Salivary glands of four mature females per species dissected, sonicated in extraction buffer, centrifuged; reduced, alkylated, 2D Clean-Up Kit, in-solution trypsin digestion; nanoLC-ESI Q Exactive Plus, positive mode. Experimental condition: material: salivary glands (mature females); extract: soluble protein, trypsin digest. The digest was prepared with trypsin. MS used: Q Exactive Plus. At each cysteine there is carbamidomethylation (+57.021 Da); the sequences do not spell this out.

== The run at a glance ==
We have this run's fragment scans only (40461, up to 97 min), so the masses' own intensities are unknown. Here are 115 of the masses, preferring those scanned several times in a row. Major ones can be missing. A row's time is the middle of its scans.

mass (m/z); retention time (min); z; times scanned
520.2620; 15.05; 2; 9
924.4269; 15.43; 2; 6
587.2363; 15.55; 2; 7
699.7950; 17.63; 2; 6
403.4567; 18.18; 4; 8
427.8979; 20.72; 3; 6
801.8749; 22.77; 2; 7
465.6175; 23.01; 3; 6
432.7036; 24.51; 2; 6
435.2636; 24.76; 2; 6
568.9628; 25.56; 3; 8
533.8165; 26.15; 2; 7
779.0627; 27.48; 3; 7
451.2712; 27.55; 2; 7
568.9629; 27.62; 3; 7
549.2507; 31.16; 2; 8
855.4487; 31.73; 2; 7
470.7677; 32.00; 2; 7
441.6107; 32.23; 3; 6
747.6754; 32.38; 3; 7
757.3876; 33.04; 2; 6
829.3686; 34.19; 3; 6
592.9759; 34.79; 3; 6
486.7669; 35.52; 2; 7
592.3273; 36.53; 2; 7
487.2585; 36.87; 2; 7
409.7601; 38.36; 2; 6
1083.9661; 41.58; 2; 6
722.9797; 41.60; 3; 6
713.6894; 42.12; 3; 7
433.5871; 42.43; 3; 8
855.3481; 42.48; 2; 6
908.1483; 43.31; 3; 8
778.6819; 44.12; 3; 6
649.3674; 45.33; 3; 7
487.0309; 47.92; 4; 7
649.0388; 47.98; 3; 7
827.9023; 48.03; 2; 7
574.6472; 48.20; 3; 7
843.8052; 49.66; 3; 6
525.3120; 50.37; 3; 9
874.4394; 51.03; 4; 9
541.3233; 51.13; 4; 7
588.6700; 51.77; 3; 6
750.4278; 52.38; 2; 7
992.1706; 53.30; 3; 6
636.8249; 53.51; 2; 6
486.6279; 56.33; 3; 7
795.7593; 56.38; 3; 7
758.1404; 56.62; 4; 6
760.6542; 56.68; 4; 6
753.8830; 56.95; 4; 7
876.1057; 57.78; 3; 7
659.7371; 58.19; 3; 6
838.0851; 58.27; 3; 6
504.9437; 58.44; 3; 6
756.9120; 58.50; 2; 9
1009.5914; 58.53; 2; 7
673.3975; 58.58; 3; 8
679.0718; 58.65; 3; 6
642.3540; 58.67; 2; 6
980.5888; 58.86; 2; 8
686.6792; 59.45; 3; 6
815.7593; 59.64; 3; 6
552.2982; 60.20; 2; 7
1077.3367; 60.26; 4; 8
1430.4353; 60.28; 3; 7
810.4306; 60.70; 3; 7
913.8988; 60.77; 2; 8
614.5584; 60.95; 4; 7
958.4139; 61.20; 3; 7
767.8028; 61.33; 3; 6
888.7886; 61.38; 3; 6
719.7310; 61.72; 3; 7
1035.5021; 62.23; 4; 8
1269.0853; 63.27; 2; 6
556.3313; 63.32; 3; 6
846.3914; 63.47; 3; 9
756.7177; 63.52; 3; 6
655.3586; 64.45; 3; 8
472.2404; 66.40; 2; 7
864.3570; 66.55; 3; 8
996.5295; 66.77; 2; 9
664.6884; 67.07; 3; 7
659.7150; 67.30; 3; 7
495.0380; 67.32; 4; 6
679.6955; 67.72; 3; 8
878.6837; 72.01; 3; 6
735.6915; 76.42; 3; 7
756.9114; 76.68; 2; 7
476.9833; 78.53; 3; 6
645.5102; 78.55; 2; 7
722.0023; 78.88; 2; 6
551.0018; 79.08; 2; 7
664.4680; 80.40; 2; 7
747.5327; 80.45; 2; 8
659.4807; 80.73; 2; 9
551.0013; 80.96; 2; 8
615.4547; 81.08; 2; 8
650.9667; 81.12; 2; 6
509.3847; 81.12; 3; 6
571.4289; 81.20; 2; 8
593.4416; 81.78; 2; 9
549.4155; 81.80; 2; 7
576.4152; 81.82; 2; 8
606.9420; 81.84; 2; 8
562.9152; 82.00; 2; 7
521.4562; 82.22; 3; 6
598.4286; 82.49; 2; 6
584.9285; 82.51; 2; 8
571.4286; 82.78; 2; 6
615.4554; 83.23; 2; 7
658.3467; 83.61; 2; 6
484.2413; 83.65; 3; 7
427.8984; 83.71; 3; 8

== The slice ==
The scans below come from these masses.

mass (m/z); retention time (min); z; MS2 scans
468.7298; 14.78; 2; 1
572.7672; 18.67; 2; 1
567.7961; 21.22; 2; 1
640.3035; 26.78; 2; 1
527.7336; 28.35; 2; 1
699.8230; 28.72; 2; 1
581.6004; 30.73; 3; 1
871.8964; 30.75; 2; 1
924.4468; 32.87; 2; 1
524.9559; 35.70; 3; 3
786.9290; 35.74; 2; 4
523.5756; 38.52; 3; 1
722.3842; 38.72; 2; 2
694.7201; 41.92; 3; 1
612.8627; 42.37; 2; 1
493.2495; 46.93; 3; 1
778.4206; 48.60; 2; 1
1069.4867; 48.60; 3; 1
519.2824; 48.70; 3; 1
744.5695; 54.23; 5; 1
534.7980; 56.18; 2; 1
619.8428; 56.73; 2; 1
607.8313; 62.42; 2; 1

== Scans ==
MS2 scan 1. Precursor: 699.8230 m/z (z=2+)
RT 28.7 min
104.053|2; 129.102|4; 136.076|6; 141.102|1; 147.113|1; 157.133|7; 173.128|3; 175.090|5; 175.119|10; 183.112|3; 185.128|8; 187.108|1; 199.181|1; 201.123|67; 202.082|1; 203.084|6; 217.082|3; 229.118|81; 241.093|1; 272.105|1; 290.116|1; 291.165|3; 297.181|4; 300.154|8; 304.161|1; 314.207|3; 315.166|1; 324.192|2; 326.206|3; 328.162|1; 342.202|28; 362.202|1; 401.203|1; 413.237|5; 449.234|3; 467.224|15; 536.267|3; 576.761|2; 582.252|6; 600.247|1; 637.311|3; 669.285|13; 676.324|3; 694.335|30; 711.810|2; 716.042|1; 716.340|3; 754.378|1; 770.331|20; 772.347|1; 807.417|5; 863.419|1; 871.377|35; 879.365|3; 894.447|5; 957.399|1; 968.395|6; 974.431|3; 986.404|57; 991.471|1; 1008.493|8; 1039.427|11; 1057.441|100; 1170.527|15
Likeliest peptide: DLIADTTSDYER [near certain, 99%]
Assigned peaks:
- immonium Y, 136.076
- int IA-CO, 157.133
- y1, 175.119
- int IA, 185.128
- a2, 201.123
- int DT, 217.082
- b2, 229.118
- int IAD, 300.154
- y2, 304.161
- a3, 314.207
- b3-H2O, 324.192
- b3, 342.202
- int IADT, 401.203
- b4, 413.237
- y3, 467.224
- y10-H2O²⁺, 576.761
- y4, 582.252
- y5, 669.285
- y6, 770.331
- y7, 871.377
- y8-H2O, 968.395
- y8, 986.404
- y9-H2O, 1039.427
- y9, 1057.441
- y10, 1170.527

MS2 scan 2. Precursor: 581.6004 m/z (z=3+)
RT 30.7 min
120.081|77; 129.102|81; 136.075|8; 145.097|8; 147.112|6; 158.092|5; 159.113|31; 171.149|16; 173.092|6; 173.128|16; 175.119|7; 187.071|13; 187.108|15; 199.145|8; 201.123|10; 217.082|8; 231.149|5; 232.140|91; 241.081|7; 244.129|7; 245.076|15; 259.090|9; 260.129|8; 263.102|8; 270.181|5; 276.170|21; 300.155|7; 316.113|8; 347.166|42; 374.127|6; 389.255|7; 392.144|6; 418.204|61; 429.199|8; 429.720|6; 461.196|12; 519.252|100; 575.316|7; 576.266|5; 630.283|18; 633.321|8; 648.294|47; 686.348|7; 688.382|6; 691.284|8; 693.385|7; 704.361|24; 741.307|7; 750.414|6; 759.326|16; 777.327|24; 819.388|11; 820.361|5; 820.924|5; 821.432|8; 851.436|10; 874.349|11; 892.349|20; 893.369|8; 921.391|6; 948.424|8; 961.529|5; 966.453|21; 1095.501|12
Likeliest peptide: FKLGEEFDEETADGR [near certain, 98%]
Assigned peaks:
- immonium F, 120.081
- int TA-CO, 145.097
- y1-NH3, 158.092
- int TA, 173.092
- y1, 175.119
- int GE, 187.071
- int DE-CO, 217.082
- y2, 232.140
- int EE-H2O, 241.081
- int DE, 245.076
- int EE, 259.090
- y5²⁺, 260.129
- int FD, 263.102
- b2, 276.170
- int LGE, 300.155
- int GEE, 316.113
- y3, 347.166
- b3, 389.255
- int EFD, 392.144
- y4, 418.204
- int LGEE, 429.199
- y5, 519.252
- b5, 575.316
- y6-H2O, 630.283
- y6, 648.294
- b6-H2O, 686.348
- b6, 704.361
- y7-H2O, 759.326
- b7, 851.436
- y8-H2O, 874.349
- b8, 966.453
- b9, 1095.501

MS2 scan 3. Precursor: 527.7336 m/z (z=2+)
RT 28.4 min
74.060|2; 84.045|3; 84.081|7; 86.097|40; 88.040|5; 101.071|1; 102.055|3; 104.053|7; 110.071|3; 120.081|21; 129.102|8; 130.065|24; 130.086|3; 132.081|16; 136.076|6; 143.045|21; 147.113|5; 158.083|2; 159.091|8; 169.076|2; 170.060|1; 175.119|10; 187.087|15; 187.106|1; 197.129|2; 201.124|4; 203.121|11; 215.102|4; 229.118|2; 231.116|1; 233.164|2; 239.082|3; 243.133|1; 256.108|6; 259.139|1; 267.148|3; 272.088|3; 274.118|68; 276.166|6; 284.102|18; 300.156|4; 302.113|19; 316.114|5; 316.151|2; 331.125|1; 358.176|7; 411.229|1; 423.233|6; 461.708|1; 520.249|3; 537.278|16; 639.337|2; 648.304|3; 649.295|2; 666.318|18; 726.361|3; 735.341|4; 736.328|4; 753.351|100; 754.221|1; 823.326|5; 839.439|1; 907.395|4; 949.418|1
Likeliest peptide: DWSENFTR [near certain, 99%]
Assigned peaks:
- immonium T, 74.060
- immonium E-H2O, 84.045
- a1, 88.040
- immonium E, 102.055
- immonium F, 120.081
- immonium W, 159.091
- y1, 175.119
- y2-NH3, 259.139
- a2, 274.118
- y2, 276.166
- b2-H2O, 284.102
- b2, 302.113
- int SEN, 331.125
- y3, 423.233
- y7-NH3²⁺, 461.708
- y4-NH3, 520.249
- y4, 537.278
- y5-H2O, 648.304
- y5-NH3, 649.295
- y5, 666.318
- y6-H2O, 735.341
- y6-NH3, 736.328
- y6, 753.351

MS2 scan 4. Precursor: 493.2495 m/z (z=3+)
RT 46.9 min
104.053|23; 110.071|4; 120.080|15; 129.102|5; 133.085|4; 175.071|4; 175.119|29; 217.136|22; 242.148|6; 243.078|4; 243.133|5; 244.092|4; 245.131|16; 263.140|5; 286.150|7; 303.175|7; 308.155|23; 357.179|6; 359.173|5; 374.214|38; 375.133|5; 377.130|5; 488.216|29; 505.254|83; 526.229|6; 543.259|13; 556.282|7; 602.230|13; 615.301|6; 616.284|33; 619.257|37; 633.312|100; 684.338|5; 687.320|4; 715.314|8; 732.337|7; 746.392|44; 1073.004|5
Likeliest peptide: MLENMLIQMAQR [near certain, 99%]
Assigned peaks:
- immonium M, 104.053
- y1, 175.119
- a2, 217.136
- int IQ, 242.148
- int LE, 243.133
- int EN, 244.092
- b2, 245.131
- y2-NH3, 286.150
- y2, 303.175
- int LEN, 357.179
- int NML, 359.173
- y3, 374.214
- int ENM, 375.133
- b4, 488.216
- y4, 505.254
- b5-NH3, 602.230
- y5-NH3, 616.284
- b5, 619.257
- y5, 633.312
- b6-NH3, 715.314
- b6, 732.337
- y6, 746.392

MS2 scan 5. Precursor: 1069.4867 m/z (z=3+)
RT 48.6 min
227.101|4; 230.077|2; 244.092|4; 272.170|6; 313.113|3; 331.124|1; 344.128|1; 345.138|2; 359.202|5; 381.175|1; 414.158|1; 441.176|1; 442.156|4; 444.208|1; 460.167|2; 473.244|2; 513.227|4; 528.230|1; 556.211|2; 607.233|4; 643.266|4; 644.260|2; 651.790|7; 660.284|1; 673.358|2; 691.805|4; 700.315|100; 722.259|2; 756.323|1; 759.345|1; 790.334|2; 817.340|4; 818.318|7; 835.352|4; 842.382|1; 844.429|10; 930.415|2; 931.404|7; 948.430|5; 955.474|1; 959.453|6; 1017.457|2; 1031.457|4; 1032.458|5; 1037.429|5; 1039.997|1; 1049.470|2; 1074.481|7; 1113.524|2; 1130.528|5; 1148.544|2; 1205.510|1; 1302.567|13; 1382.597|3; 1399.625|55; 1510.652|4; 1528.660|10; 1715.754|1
Likeliest peptide: DNTEFDLLTVNETSVEPPMDDGNSLNSPR [near certain, 99%]
Assigned peaks:
- int EP, 227.101
- b2, 230.077
- int NE, 244.092
- y2, 272.170
- b3-H2O, 313.113
- b3, 331.124
- int PMD, 344.128
- int NTE, 345.138
- y3, 359.202
- int PPMD, 441.176
- b4-H2O, 442.156
- int TVNE, 444.208
- b4, 460.167
- y4, 473.244
- b5, 607.233
- y12-NH3²⁺, 643.266
- y12²⁺, 651.790
- y6, 673.358
- y13-NH3²⁺, 691.805
- y13²⁺, 700.315
- b6, 722.259
- y14-NH3²⁺, 756.323
- b7-H2O, 817.340
- b7-NH3, 818.318
- b7, 835.352
- y8, 844.429
- b8-H2O, 930.415
- b8-NH3, 931.404
- b8, 948.430
- y9, 959.453
- b9-H2O, 1031.457
- b9-NH3, 1032.458
- b9, 1049.470
- y10, 1074.481
- b10-H2O, 1130.528
- b10, 1148.544
- y11, 1205.510
- y12, 1302.567
- y13-NH3, 1382.597
- y13, 1399.625
- y14-H2O, 1510.652
- y14, 1528.660

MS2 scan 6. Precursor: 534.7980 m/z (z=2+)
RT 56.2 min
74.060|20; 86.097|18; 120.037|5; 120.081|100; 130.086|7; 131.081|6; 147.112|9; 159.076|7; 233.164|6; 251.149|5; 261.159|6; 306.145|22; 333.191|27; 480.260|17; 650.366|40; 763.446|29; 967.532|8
Likeliest peptide: TGFLGIFWK [near certain, 99%]
Assigned peaks:
- a1, 74.060
- immonium L/I, 86.097
- immonium F, 120.081
- y1-NH3, 130.086
- a2, 131.081
- y1, 147.112
- b2, 159.076
- int FL-CO, 233.164
- int FL, 261.159
- b3, 306.145
- y2, 333.191
- y3, 480.260
- y5, 650.366
- y6, 763.446
- y8, 967.532

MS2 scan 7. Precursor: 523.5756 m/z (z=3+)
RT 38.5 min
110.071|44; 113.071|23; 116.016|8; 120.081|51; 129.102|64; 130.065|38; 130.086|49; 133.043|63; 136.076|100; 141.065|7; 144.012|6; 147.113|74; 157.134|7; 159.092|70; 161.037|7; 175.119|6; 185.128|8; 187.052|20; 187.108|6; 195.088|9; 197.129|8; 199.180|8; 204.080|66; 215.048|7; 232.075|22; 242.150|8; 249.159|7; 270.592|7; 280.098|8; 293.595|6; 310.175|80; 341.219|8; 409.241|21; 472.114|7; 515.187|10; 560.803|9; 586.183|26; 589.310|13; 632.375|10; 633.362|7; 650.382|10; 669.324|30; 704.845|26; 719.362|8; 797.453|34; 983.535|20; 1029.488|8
Likeliest peptide: CACGHWFQLVYK [near certain, 99%]
Assigned peaks:
- immonium H, 110.071
- immonium F, 120.081
- y1-H2O, 129.102
- y1-NH3, 130.086
- a1, 133.043
- immonium Y, 136.076
- y1, 147.113
- immonium W, 159.092
- int GH, 195.088
- a2, 204.080
- b2, 232.075
- int QL, 242.150
- b5²⁺, 293.595
- y2, 310.175
- int QLV, 341.219
- y3, 409.241
- b8-H2O²⁺, 515.187
- y8²⁺, 560.803
- b5, 586.183
- y9²⁺, 589.310
- y5-NH3, 633.362
- y5, 650.382
- y10²⁺, 669.324
- y11²⁺, 704.845
- y6, 797.453
- y7, 983.535

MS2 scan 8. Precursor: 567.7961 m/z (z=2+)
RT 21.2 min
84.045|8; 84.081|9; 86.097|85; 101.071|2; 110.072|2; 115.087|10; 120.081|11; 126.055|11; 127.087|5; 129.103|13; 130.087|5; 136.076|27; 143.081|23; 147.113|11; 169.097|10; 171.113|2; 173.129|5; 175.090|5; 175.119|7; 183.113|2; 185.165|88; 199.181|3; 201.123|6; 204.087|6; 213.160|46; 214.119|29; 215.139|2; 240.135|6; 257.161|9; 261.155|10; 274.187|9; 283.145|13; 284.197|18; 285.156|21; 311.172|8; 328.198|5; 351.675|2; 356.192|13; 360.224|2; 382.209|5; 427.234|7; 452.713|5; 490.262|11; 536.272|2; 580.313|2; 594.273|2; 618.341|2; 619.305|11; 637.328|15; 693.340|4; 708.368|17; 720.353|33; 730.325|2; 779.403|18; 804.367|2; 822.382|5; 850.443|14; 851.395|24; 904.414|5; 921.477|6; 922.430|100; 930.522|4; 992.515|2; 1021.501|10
Likeliest peptide: IVAMTESEVR [near certain, 99%]
Assigned peaks:
- immonium E-H2O, 84.045
- immonium L/I, 86.097
- int VA, 171.113
- y1, 175.119
- a2, 185.165
- b2, 213.160
- y2-NH3, 257.161
- y2, 274.187
- b3, 284.197
- y6-H2O²⁺, 351.675
- y8-H2O²⁺, 452.713
- y4, 490.262
- y5, 619.305
- y6, 720.353
- y7, 851.395
- y8-H2O, 904.414
- y8, 922.430
- y9, 1021.501

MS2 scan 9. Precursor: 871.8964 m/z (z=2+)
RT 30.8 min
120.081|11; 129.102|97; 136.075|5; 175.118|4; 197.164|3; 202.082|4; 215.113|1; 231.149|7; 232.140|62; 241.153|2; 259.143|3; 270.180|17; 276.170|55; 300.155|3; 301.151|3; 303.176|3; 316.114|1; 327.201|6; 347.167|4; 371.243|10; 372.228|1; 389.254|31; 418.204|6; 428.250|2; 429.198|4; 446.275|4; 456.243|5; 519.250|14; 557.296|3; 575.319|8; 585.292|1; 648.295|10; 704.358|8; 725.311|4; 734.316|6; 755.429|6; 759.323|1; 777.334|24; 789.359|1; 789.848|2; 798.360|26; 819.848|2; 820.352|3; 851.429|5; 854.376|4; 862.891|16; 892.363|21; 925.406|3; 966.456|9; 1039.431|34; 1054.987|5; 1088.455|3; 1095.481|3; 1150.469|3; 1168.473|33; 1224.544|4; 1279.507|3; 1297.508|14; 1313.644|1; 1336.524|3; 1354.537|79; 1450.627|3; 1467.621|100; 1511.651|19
Same neutral mass as scan 2, at another charge and at about the same time. Recurring here: that scan's b7, b8, y1, y2, y3, y4, y5 and y6.
Likeliest peptide: FKLGEEFDEETADGR [near certain, 99%]
Assigned peaks:
- immonium F, 120.081
- y1, 175.118
- y2-NH3, 215.113
- y2, 232.140
- b2-NH3, 259.143
- b2, 276.170
- int LGE, 300.155
- int GEE, 316.114
- y3, 347.167
- b3-H2O, 371.243
- b3-NH3, 372.228
- b3, 389.254
- y4, 418.204
- int KLGE, 428.250
- int LGEE, 429.198
- b4, 446.275
- y5, 519.250
- b5, 575.319
- y6, 648.295
- b6, 704.358
- y13-H2O²⁺, 725.311
- y13²⁺, 734.316
- y7-H2O, 759.323
- y7, 777.334
- y14-H2O²⁺, 789.359
- y14-NH3²⁺, 789.848
- y14²⁺, 798.360
- b7, 851.429
- prec-H2O²⁺, 862.891
- y8, 892.363
- b8, 966.456
- y9, 1039.431
- y10-H2O, 1150.469
- y10, 1168.473
- b10, 1224.544
- y11-H2O, 1279.507
- y11, 1297.508
- y12-H2O, 1336.524
- y12, 1354.537
- y13, 1467.621
- b13, 1511.651

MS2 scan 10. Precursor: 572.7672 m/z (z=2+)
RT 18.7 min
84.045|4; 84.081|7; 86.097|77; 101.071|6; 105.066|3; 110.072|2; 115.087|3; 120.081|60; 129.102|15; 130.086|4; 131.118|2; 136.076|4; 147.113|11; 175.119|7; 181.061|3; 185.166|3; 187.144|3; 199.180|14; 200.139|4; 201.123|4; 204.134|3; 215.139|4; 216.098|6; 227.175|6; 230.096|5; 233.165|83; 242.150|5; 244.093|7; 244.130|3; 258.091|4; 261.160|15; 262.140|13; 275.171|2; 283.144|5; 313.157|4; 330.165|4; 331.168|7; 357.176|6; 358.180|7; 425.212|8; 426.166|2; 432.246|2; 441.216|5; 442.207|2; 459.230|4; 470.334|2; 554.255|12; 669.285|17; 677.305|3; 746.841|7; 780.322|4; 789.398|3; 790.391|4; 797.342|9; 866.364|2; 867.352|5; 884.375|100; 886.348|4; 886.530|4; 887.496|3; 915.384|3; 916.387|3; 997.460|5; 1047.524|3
Likeliest peptide: FISQDESYR [near certain, 99%]
Assigned peaks:
- immonium E-H2O, 84.045
- immonium L/I, 86.097
- immonium Q, 101.071
- immonium F, 120.081
- immonium Y, 136.076
- y1, 175.119
- int IS, 201.123
- int SQ, 216.098
- a2, 233.165
- int QD, 244.093
- b2, 261.160
- y3, 425.212
- y4, 554.255
- y5, 669.285
- y6-NH3, 780.322
- y6, 797.342
- y7-H2O, 866.364
- y7-NH3, 867.352
- y7, 884.375
- y8, 997.460

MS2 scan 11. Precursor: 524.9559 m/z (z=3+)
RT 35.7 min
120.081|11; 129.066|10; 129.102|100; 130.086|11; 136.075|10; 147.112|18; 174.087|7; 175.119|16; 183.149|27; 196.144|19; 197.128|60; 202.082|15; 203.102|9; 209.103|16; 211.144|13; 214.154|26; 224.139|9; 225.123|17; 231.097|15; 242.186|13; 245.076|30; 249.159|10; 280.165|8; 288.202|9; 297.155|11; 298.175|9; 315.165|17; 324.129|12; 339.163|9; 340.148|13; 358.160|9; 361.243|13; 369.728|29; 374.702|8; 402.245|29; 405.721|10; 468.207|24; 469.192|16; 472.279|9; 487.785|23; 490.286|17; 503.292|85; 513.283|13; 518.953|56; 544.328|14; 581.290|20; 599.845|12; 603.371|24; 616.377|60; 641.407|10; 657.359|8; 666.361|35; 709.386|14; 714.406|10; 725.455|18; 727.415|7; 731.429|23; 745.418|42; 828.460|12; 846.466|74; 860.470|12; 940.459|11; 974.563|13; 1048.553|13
Likeliest peptide: QLDELKTELTNLR [near certain, 99%]
Assigned peaks:
- y1, 175.119
- int TE-CO, 203.102
- a2, 214.154
- b2-H2O, 224.139
- b2-NH3, 225.123
- int TE, 231.097
- int LK, 242.186
- int DE, 245.076
- y2, 288.202
- b3-H2O, 339.163
- b3-NH3, 340.148
- int LDE, 358.160
- y3, 402.245
- b7-H2O²⁺, 405.721
- b4-H2O, 468.207
- b4-NH3, 469.192
- int ELKT, 472.279
- y8²⁺, 487.785
- y4, 503.292
- prec-H2O³⁺, 518.953
- y9²⁺, 544.328
- b5-H2O, 581.290
- y10-H2O²⁺, 599.845
- y5, 616.377
- y11-H2O²⁺, 657.359
- y11²⁺, 666.361
- b6-H2O, 709.386
- y6-H2O, 727.415
- y6, 745.418
- y7, 846.466
- b8-NH3, 940.459
- y8, 974.563

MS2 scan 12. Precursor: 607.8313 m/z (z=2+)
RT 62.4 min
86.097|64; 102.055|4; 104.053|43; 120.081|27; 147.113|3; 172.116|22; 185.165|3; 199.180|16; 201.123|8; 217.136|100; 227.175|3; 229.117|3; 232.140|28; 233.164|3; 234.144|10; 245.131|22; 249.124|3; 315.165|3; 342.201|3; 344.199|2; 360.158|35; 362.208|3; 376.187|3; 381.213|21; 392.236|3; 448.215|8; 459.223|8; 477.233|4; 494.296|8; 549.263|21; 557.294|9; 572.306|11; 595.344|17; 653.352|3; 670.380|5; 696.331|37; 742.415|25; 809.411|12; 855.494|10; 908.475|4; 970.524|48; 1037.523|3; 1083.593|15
Likeliest peptide: MLDLFTIFSK [near certain, 99%]
Assigned peaks:
- immonium L/I, 86.097
- immonium M, 104.053
- immonium F, 120.081
- y1, 147.113
- int LD-CO, 201.123
- a2, 217.136
- int LD, 229.117
- y2, 234.144
- b2, 245.131
- int FT, 249.124
- int LDL, 342.201
- int LFT-H2O, 344.199
- b3, 360.158
- int LFT, 362.208
- int DLF, 376.187
- y3, 381.213
- int DLFT, 477.233
- y4, 494.296
- y5, 595.344
- y6, 742.415
- y7, 855.494
- y8, 970.524

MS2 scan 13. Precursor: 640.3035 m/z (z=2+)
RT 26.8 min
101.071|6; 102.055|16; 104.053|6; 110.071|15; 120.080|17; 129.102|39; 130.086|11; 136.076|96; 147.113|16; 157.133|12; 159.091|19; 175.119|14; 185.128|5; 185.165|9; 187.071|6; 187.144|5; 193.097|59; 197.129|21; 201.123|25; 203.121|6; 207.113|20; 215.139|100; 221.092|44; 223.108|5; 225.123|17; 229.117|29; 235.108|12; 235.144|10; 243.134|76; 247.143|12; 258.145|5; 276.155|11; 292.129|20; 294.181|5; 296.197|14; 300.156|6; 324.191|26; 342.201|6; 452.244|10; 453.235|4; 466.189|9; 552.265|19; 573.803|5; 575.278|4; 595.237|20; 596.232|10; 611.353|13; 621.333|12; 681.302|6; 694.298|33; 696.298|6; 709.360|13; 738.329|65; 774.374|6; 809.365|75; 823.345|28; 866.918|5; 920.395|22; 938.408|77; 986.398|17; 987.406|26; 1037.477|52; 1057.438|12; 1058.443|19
Likeliest peptide: ELVEAGEFEEK [near certain, 99%]
Assigned peaks:
- a1, 102.055
- immonium F, 120.080
- y1-H2O, 129.102
- y1-NH3, 130.086
- y1, 147.113
- int GE, 187.071
- int VE-CO, 201.123
- a2, 215.139
- b2-H2O, 225.123
- int VE, 229.117
- b2, 243.134
- y2-H2O, 258.145
- y2, 276.155
- int VEA, 300.156
- b3-H2O, 324.191
- b3, 342.201
- b4-H2O, 453.235
- y4, 552.265
- y5, 681.302
- y6, 738.329
- y7, 809.365
- y8-H2O, 920.395
- y8, 938.408
- y9, 1037.477

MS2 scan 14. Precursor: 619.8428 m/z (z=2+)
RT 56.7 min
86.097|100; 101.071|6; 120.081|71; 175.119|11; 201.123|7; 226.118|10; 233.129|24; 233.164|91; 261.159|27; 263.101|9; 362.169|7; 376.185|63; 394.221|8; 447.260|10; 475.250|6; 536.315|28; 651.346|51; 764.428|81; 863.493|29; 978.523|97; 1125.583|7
Likeliest peptide: LFDVIDTFIR [near certain, 99%]
Assigned peaks:
- immonium L/I, 86.097
- immonium F, 120.081
- y1, 175.119
- a2, 233.164
- b2, 261.159
- int FD, 263.101
- int FDV, 362.169
- b3, 376.185
- a4, 447.260
- b4, 475.250
- y4, 536.315
- y5, 651.346
- y6, 764.428
- y7, 863.493
- y8, 978.523
- y9, 1125.583

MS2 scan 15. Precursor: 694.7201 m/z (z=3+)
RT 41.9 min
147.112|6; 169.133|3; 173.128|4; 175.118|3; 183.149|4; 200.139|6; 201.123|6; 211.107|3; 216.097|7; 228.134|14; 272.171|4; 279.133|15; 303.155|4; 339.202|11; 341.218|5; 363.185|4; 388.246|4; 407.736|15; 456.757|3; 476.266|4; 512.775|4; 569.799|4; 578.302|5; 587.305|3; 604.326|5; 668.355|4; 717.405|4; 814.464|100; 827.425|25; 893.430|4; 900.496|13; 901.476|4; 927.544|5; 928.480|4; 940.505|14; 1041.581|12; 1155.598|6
Likeliest peptide: LNLKDENITNIPLQLSEK [near certain, 99%]
Assigned peaks:
- y1, 147.112
- int LS-CO, 173.128
- a2, 200.139
- int LS, 201.123
- b2-NH3, 211.107
- int TN, 216.097
- b2, 228.134
- int PLQ, 339.202
- b3, 341.218
- y3, 363.185
- y7²⁺, 407.736
- y4, 476.266
- b9-NH3²⁺, 512.775
- b10²⁺, 578.302
- y5-NH3, 587.305
- y5, 604.326
- int PLQLSE, 668.355
- y6, 717.405
- y7, 814.464
- b7, 827.425
- y8, 927.544
- b8, 940.505
- y9, 1041.581
- b10, 1155.598

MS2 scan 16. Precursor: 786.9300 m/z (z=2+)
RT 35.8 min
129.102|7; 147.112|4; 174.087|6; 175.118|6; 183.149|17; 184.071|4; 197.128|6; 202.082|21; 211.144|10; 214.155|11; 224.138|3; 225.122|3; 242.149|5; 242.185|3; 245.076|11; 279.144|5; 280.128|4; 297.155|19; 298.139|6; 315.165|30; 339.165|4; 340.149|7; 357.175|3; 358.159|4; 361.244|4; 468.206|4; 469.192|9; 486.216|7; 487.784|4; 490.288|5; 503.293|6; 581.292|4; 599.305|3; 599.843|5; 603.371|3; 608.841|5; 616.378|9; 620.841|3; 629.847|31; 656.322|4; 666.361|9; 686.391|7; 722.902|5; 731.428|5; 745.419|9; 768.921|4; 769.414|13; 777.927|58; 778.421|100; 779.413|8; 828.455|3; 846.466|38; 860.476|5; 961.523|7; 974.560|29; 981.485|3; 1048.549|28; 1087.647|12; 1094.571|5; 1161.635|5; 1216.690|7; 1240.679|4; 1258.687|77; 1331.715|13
Same neutral mass as scan 11, at another charge and at about the same time. The peaks in common include scan 11's y1, y4, y5, y6, y7, y8, y8²⁺ and y11²⁺.
Likeliest peptide: QLDELKTELTNLR [near certain, 99%]
Assigned peaks:
- y1, 175.118
- a2, 214.155
- b2-H2O, 224.138
- b2-NH3, 225.122
- b2, 242.149
- int LK, 242.185
- int DE, 245.076
- b3-H2O, 339.165
- b3-NH3, 340.149
- b3, 357.175
- int LDE, 358.159
- b4-H2O, 468.206
- b4-NH3, 469.192
- b4, 486.216
- y8²⁺, 487.784
- y4, 503.293
- b5-H2O, 581.292
- b5, 599.305
- y10-H2O²⁺, 599.843
- y10²⁺, 608.841
- y5, 616.378
- y11²⁺, 666.361
- y12²⁺, 722.902
- y6, 745.419
- prec-H2O²⁺, 777.927
- prec-NH3²⁺, 778.421
- y7, 846.466
- y8, 974.560
- y9, 1087.647
- y10, 1216.690
- y11, 1331.715

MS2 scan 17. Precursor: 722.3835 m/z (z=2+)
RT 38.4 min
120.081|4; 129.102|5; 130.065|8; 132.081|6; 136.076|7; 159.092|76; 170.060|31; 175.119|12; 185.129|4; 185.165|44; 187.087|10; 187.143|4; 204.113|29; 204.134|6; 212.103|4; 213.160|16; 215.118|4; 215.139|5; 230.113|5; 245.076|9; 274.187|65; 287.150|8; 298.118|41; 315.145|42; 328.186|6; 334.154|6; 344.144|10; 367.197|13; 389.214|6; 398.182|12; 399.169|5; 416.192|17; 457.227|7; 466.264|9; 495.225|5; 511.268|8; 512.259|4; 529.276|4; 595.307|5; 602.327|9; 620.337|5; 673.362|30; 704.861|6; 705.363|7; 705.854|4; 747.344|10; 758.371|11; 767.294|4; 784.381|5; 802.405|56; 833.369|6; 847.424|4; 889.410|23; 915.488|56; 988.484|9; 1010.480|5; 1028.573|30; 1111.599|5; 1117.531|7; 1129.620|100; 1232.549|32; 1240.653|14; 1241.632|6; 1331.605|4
Likeliest peptide: WQTLIEANVDVR [near certain, 99%]
Assigned peaks:
- immonium W, 159.092
- y1, 175.119
- int TL-CO, 187.143
- int QT-H2O, 212.103
- int TL, 215.139
- int QT, 230.113
- y2, 274.187
- a2, 287.150
- b2-NH3, 298.118
- b2, 315.145
- y3, 389.214
- b3-H2O, 398.182
- b3-NH3, 399.169
- b3, 416.192
- b4-H2O, 511.268
- b4, 529.276
- y5, 602.327
- y11-H2O²⁺, 620.337
- y6, 673.362
- y7, 802.405
- y8, 915.488
- y9, 1028.573
- y10-H2O, 1111.599
- y10, 1129.620
- y11-NH3, 1240.653

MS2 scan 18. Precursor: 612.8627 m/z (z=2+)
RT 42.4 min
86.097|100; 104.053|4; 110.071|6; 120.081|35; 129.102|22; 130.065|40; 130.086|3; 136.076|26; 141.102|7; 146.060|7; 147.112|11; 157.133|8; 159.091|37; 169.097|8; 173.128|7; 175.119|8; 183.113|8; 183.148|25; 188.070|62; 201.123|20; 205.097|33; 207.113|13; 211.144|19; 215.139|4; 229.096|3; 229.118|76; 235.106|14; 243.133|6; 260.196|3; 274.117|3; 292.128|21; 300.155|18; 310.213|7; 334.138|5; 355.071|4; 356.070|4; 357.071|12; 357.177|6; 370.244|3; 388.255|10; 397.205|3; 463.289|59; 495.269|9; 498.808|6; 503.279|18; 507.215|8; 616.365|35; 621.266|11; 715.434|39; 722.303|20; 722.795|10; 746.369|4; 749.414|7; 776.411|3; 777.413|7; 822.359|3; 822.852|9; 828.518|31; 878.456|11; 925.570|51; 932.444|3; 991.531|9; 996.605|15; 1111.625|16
Likeliest peptide: IDAPLVLDQLK [near certain, 99%]
Assigned peaks:
- immonium L/I, 86.097
- y1-H2O, 129.102
- y1-NH3, 130.086
- int AP-CO, 141.102
- y1, 147.112
- int AP, 169.097
- int PL-CO, 183.148
- a2, 201.123
- int PL, 211.144
- b2, 229.118
- y2, 260.196
- b3, 300.155
- int PLV, 310.213
- int LDQ, 357.177
- y3-H2O, 370.244
- y3, 388.255
- b4, 397.205
- y8²⁺, 463.289
- y9²⁺, 498.808
- y4, 503.279
- y5, 616.365
- y6, 715.434
- y7, 828.518
- y8, 925.570
- y9, 996.605
- y10, 1111.625

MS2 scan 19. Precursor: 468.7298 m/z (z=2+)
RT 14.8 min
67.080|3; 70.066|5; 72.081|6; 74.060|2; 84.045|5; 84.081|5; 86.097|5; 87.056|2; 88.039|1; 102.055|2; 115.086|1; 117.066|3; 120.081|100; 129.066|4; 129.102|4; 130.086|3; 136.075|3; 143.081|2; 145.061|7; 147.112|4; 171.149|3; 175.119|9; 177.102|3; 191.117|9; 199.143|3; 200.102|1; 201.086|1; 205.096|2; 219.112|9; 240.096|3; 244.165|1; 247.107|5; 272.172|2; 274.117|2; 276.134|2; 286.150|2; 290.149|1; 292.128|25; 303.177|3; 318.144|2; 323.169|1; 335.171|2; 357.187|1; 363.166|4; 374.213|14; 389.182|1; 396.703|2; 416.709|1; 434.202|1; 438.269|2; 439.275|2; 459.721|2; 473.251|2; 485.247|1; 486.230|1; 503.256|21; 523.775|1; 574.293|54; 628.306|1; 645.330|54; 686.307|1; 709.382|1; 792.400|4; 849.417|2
Likeliest peptide: SGFAAEAQR [near certain, 99%]
Assigned peaks:
- immonium E-H2O, 84.045
- immonium E, 102.055
- int AA-CO, 115.086
- a2, 117.066
- immonium F, 120.081
- int AA, 143.081
- b2, 145.061
- y1, 175.119
- int GF-CO, 177.102
- int FA-CO, 191.117
- int AQ, 200.102
- int AE, 201.086
- int GF, 205.096
- int FA, 219.112
- b3-H2O, 274.117
- int GFA, 276.134
- y2-NH3, 286.150
- int FAA, 290.149
- b3, 292.128
- y2, 303.177
- y6²⁺, 323.169
- a4, 335.171
- y3-NH3, 357.187
- b4, 363.166
- y3, 374.213
- y7²⁺, 396.703
- b5, 434.202
- prec-H2O²⁺, 459.721
- y4-H2O, 485.247
- y4-NH3, 486.230
- y4, 503.256
- y5, 574.293
- y6-NH3, 628.306
- y6, 645.330
- y7, 792.400
- y8, 849.417

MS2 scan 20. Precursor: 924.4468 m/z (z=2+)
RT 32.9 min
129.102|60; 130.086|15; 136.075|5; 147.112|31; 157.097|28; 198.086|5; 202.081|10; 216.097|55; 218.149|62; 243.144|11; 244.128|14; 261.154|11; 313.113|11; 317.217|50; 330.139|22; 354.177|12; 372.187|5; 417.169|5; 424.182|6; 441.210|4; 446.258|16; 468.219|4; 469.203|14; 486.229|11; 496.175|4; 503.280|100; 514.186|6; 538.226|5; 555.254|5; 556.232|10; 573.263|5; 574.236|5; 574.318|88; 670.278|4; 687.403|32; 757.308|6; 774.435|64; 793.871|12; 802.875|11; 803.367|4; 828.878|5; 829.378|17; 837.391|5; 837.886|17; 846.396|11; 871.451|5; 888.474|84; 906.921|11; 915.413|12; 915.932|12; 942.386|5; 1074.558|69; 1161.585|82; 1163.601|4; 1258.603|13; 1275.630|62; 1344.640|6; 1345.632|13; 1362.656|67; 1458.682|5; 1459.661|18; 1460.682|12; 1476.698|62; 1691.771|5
Likeliest peptide: GVSQNSNSWNSLAGEVAK [near certain, 99%]
Assigned peaks:
- a2, 129.102
- y1-NH3, 130.086
- y1, 147.112
- b2, 157.097
- int SQ-H2O, 198.086
- int NS, 202.081
- int SQ, 216.097
- y2, 218.149
- b3, 244.128
- y3, 317.217
- int SQN, 330.139
- b4-H2O, 354.177
- b4, 372.187
- int SQNS, 417.169
- y4, 446.258
- b5-H2O, 468.219
- b5-NH3, 469.203
- b5, 486.229
- y5, 503.280
- b6-H2O, 555.254
- b6-NH3, 556.232
- b6, 573.263
- y6, 574.318
- b7-NH3, 670.278
- y7, 687.403
- b8-NH3, 757.308
- y8, 774.435
- y15-H2O²⁺, 793.871
- y15²⁺, 802.875
- y16-H2O²⁺, 837.391
- y16-NH3²⁺, 837.886
- y16²⁺, 846.396
- y9-NH3, 871.451
- y9, 888.474
- prec-NH3²⁺, 915.932
- y10, 1074.558
- y11, 1161.585
- y12-NH3, 1258.603
- y12, 1275.630
- y13-H2O, 1344.640
- y13, 1362.656
- y14-H2O, 1458.682
- y14-NH3, 1459.661
- y14, 1476.698
- y16, 1691.771

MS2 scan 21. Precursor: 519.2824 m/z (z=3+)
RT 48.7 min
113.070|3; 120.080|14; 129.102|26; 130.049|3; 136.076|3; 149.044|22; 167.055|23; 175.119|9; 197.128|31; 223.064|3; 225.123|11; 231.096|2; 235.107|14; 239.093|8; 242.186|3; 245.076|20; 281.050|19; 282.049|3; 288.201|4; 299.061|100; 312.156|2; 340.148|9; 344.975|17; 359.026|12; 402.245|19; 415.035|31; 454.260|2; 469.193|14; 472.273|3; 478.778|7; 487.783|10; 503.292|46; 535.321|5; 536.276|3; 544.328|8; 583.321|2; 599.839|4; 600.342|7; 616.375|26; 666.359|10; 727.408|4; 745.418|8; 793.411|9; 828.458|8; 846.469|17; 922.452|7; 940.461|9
Against scan 16, this peptide measures about 17.02 Da lighter. The peaks in common include that scan's y1, y4, y5, y6, y7, y8²⁺ and y11²⁺. Moved by the same mass: that scan's b2 to 225.123, b3 to 340.148, b4 to 469.193.
Likeliest peptide: [Gln->pyro-Glu]-QLDELKTELTNLR [near certain, 99%]
Assigned peaks:
- y1, 175.119
- a2, 197.128
- b2, 225.123
- int TE, 231.096
- int LK, 242.186
- int DE, 245.076
- y2, 288.201
- a3, 312.156
- b3, 340.148
- y3, 402.245
- b4, 469.193
- int ELKT, 472.273
- y8-H2O²⁺, 478.778
- y8²⁺, 487.783
- y4, 503.292
- y9-H2O²⁺, 535.321
- y9²⁺, 544.328
- y10-H2O²⁺, 599.839
- y5, 616.375
- y11²⁺, 666.359
- y6-H2O, 727.408
- y6, 745.418
- b7-H2O, 793.411
- y7-H2O, 828.458
- y7, 846.469
- b8-H2O, 922.452
- b8, 940.461

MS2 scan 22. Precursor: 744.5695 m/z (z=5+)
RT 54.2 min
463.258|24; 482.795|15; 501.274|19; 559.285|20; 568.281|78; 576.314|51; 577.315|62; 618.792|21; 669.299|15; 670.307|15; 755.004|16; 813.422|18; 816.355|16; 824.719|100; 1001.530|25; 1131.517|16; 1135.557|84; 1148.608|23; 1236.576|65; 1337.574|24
Likeliest peptide: KIGYNPASVAFVPISGWHGDNMLEPSDKMPWFK [toss-up, 60%]
Assigned peaks:
- b10²⁺, 501.274
- b5-NH3, 559.285
- y9²⁺, 568.281
- b5, 576.314
- y4, 577.315
- b8-H2O, 813.422
- y21³⁺, 824.719
- b10, 1001.530
- y19²⁺, 1131.517
- y9, 1135.557
- b11, 1148.608
- y21²⁺, 1236.576

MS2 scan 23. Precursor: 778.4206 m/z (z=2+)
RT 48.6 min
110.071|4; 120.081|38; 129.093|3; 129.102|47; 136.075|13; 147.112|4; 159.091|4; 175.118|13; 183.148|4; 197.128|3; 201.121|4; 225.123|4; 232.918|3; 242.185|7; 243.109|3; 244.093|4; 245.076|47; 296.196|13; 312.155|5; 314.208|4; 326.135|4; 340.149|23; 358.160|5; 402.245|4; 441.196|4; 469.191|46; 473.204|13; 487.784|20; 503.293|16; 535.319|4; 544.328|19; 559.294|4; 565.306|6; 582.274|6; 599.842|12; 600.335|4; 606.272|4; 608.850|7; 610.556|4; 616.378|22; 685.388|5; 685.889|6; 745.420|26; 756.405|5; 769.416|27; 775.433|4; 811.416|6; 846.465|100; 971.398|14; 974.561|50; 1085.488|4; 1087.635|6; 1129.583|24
The same neutral mass as scan 21, at another charge and at about the same time. Recurring here: scan 21's y1, y3, y4, y5, y6, y7, y8²⁺ and y9²⁺.
Likeliest peptide: [Gln->pyro-Glu]-QLDELKTELTNLR [near certain, 99%]
Assigned peaks:
- y1, 175.118
- a2, 197.128
- b2, 225.123
- int LK, 242.185
- int DE, 245.076
- a3, 312.155
- b3, 340.149
- int LDE, 358.160
- y3, 402.245
- a4, 441.196
- b4, 469.191
- y8²⁺, 487.784
- y4, 503.293
- y9-H2O²⁺, 535.319
- y9²⁺, 544.328
- b5, 582.274
- y10-H2O²⁺, 599.842
- y10-NH3²⁺, 600.335
- y10²⁺, 608.850
- y5, 616.378
- y6, 745.420
- prec-H2O²⁺, 769.416
- b7, 811.416
- y7, 846.465
- y8, 974.561
- y9, 1087.635

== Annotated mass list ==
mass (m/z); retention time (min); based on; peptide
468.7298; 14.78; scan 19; SGFAAEAQR
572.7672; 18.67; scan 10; FISQDESYR
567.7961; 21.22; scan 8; IVAMTESEVR
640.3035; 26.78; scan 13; ELVEAGEFEEK
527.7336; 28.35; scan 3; DWSENFTR
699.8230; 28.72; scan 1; DLIADTTSDYER
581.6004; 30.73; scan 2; FKLGEEFDEETADGR
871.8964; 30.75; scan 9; FKLGEEFDEETADGR
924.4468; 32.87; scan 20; GVSQNSNSWNSLAGEVAK
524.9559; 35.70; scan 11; QLDELKTELTNLR
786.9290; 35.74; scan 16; QLDELKTELTNLR
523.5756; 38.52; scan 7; CACGHWFQLVYK
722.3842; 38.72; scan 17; WQTLIEANVDVR
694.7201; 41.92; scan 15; LNLKDENITNIPLQLSEK
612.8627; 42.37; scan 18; IDAPLVLDQLK
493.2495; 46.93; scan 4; MLENMLIQMAQR
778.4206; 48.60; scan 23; [Gln->pyro-Glu]-QLDELKTELTNLR
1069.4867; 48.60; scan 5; DNTEFDLLTVNETSVEPPMDDGNSLNSPR
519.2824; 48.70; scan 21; [Gln->pyro-Glu]-QLDELKTELTNLR
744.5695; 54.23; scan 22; KIGYNPASVAFVPISGWHGDNMLEPSDKMPWFK (uncertain)
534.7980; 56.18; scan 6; TGFLGIFWK
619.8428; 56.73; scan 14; LFDVIDTFIR
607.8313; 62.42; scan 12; MLDLFTIFSK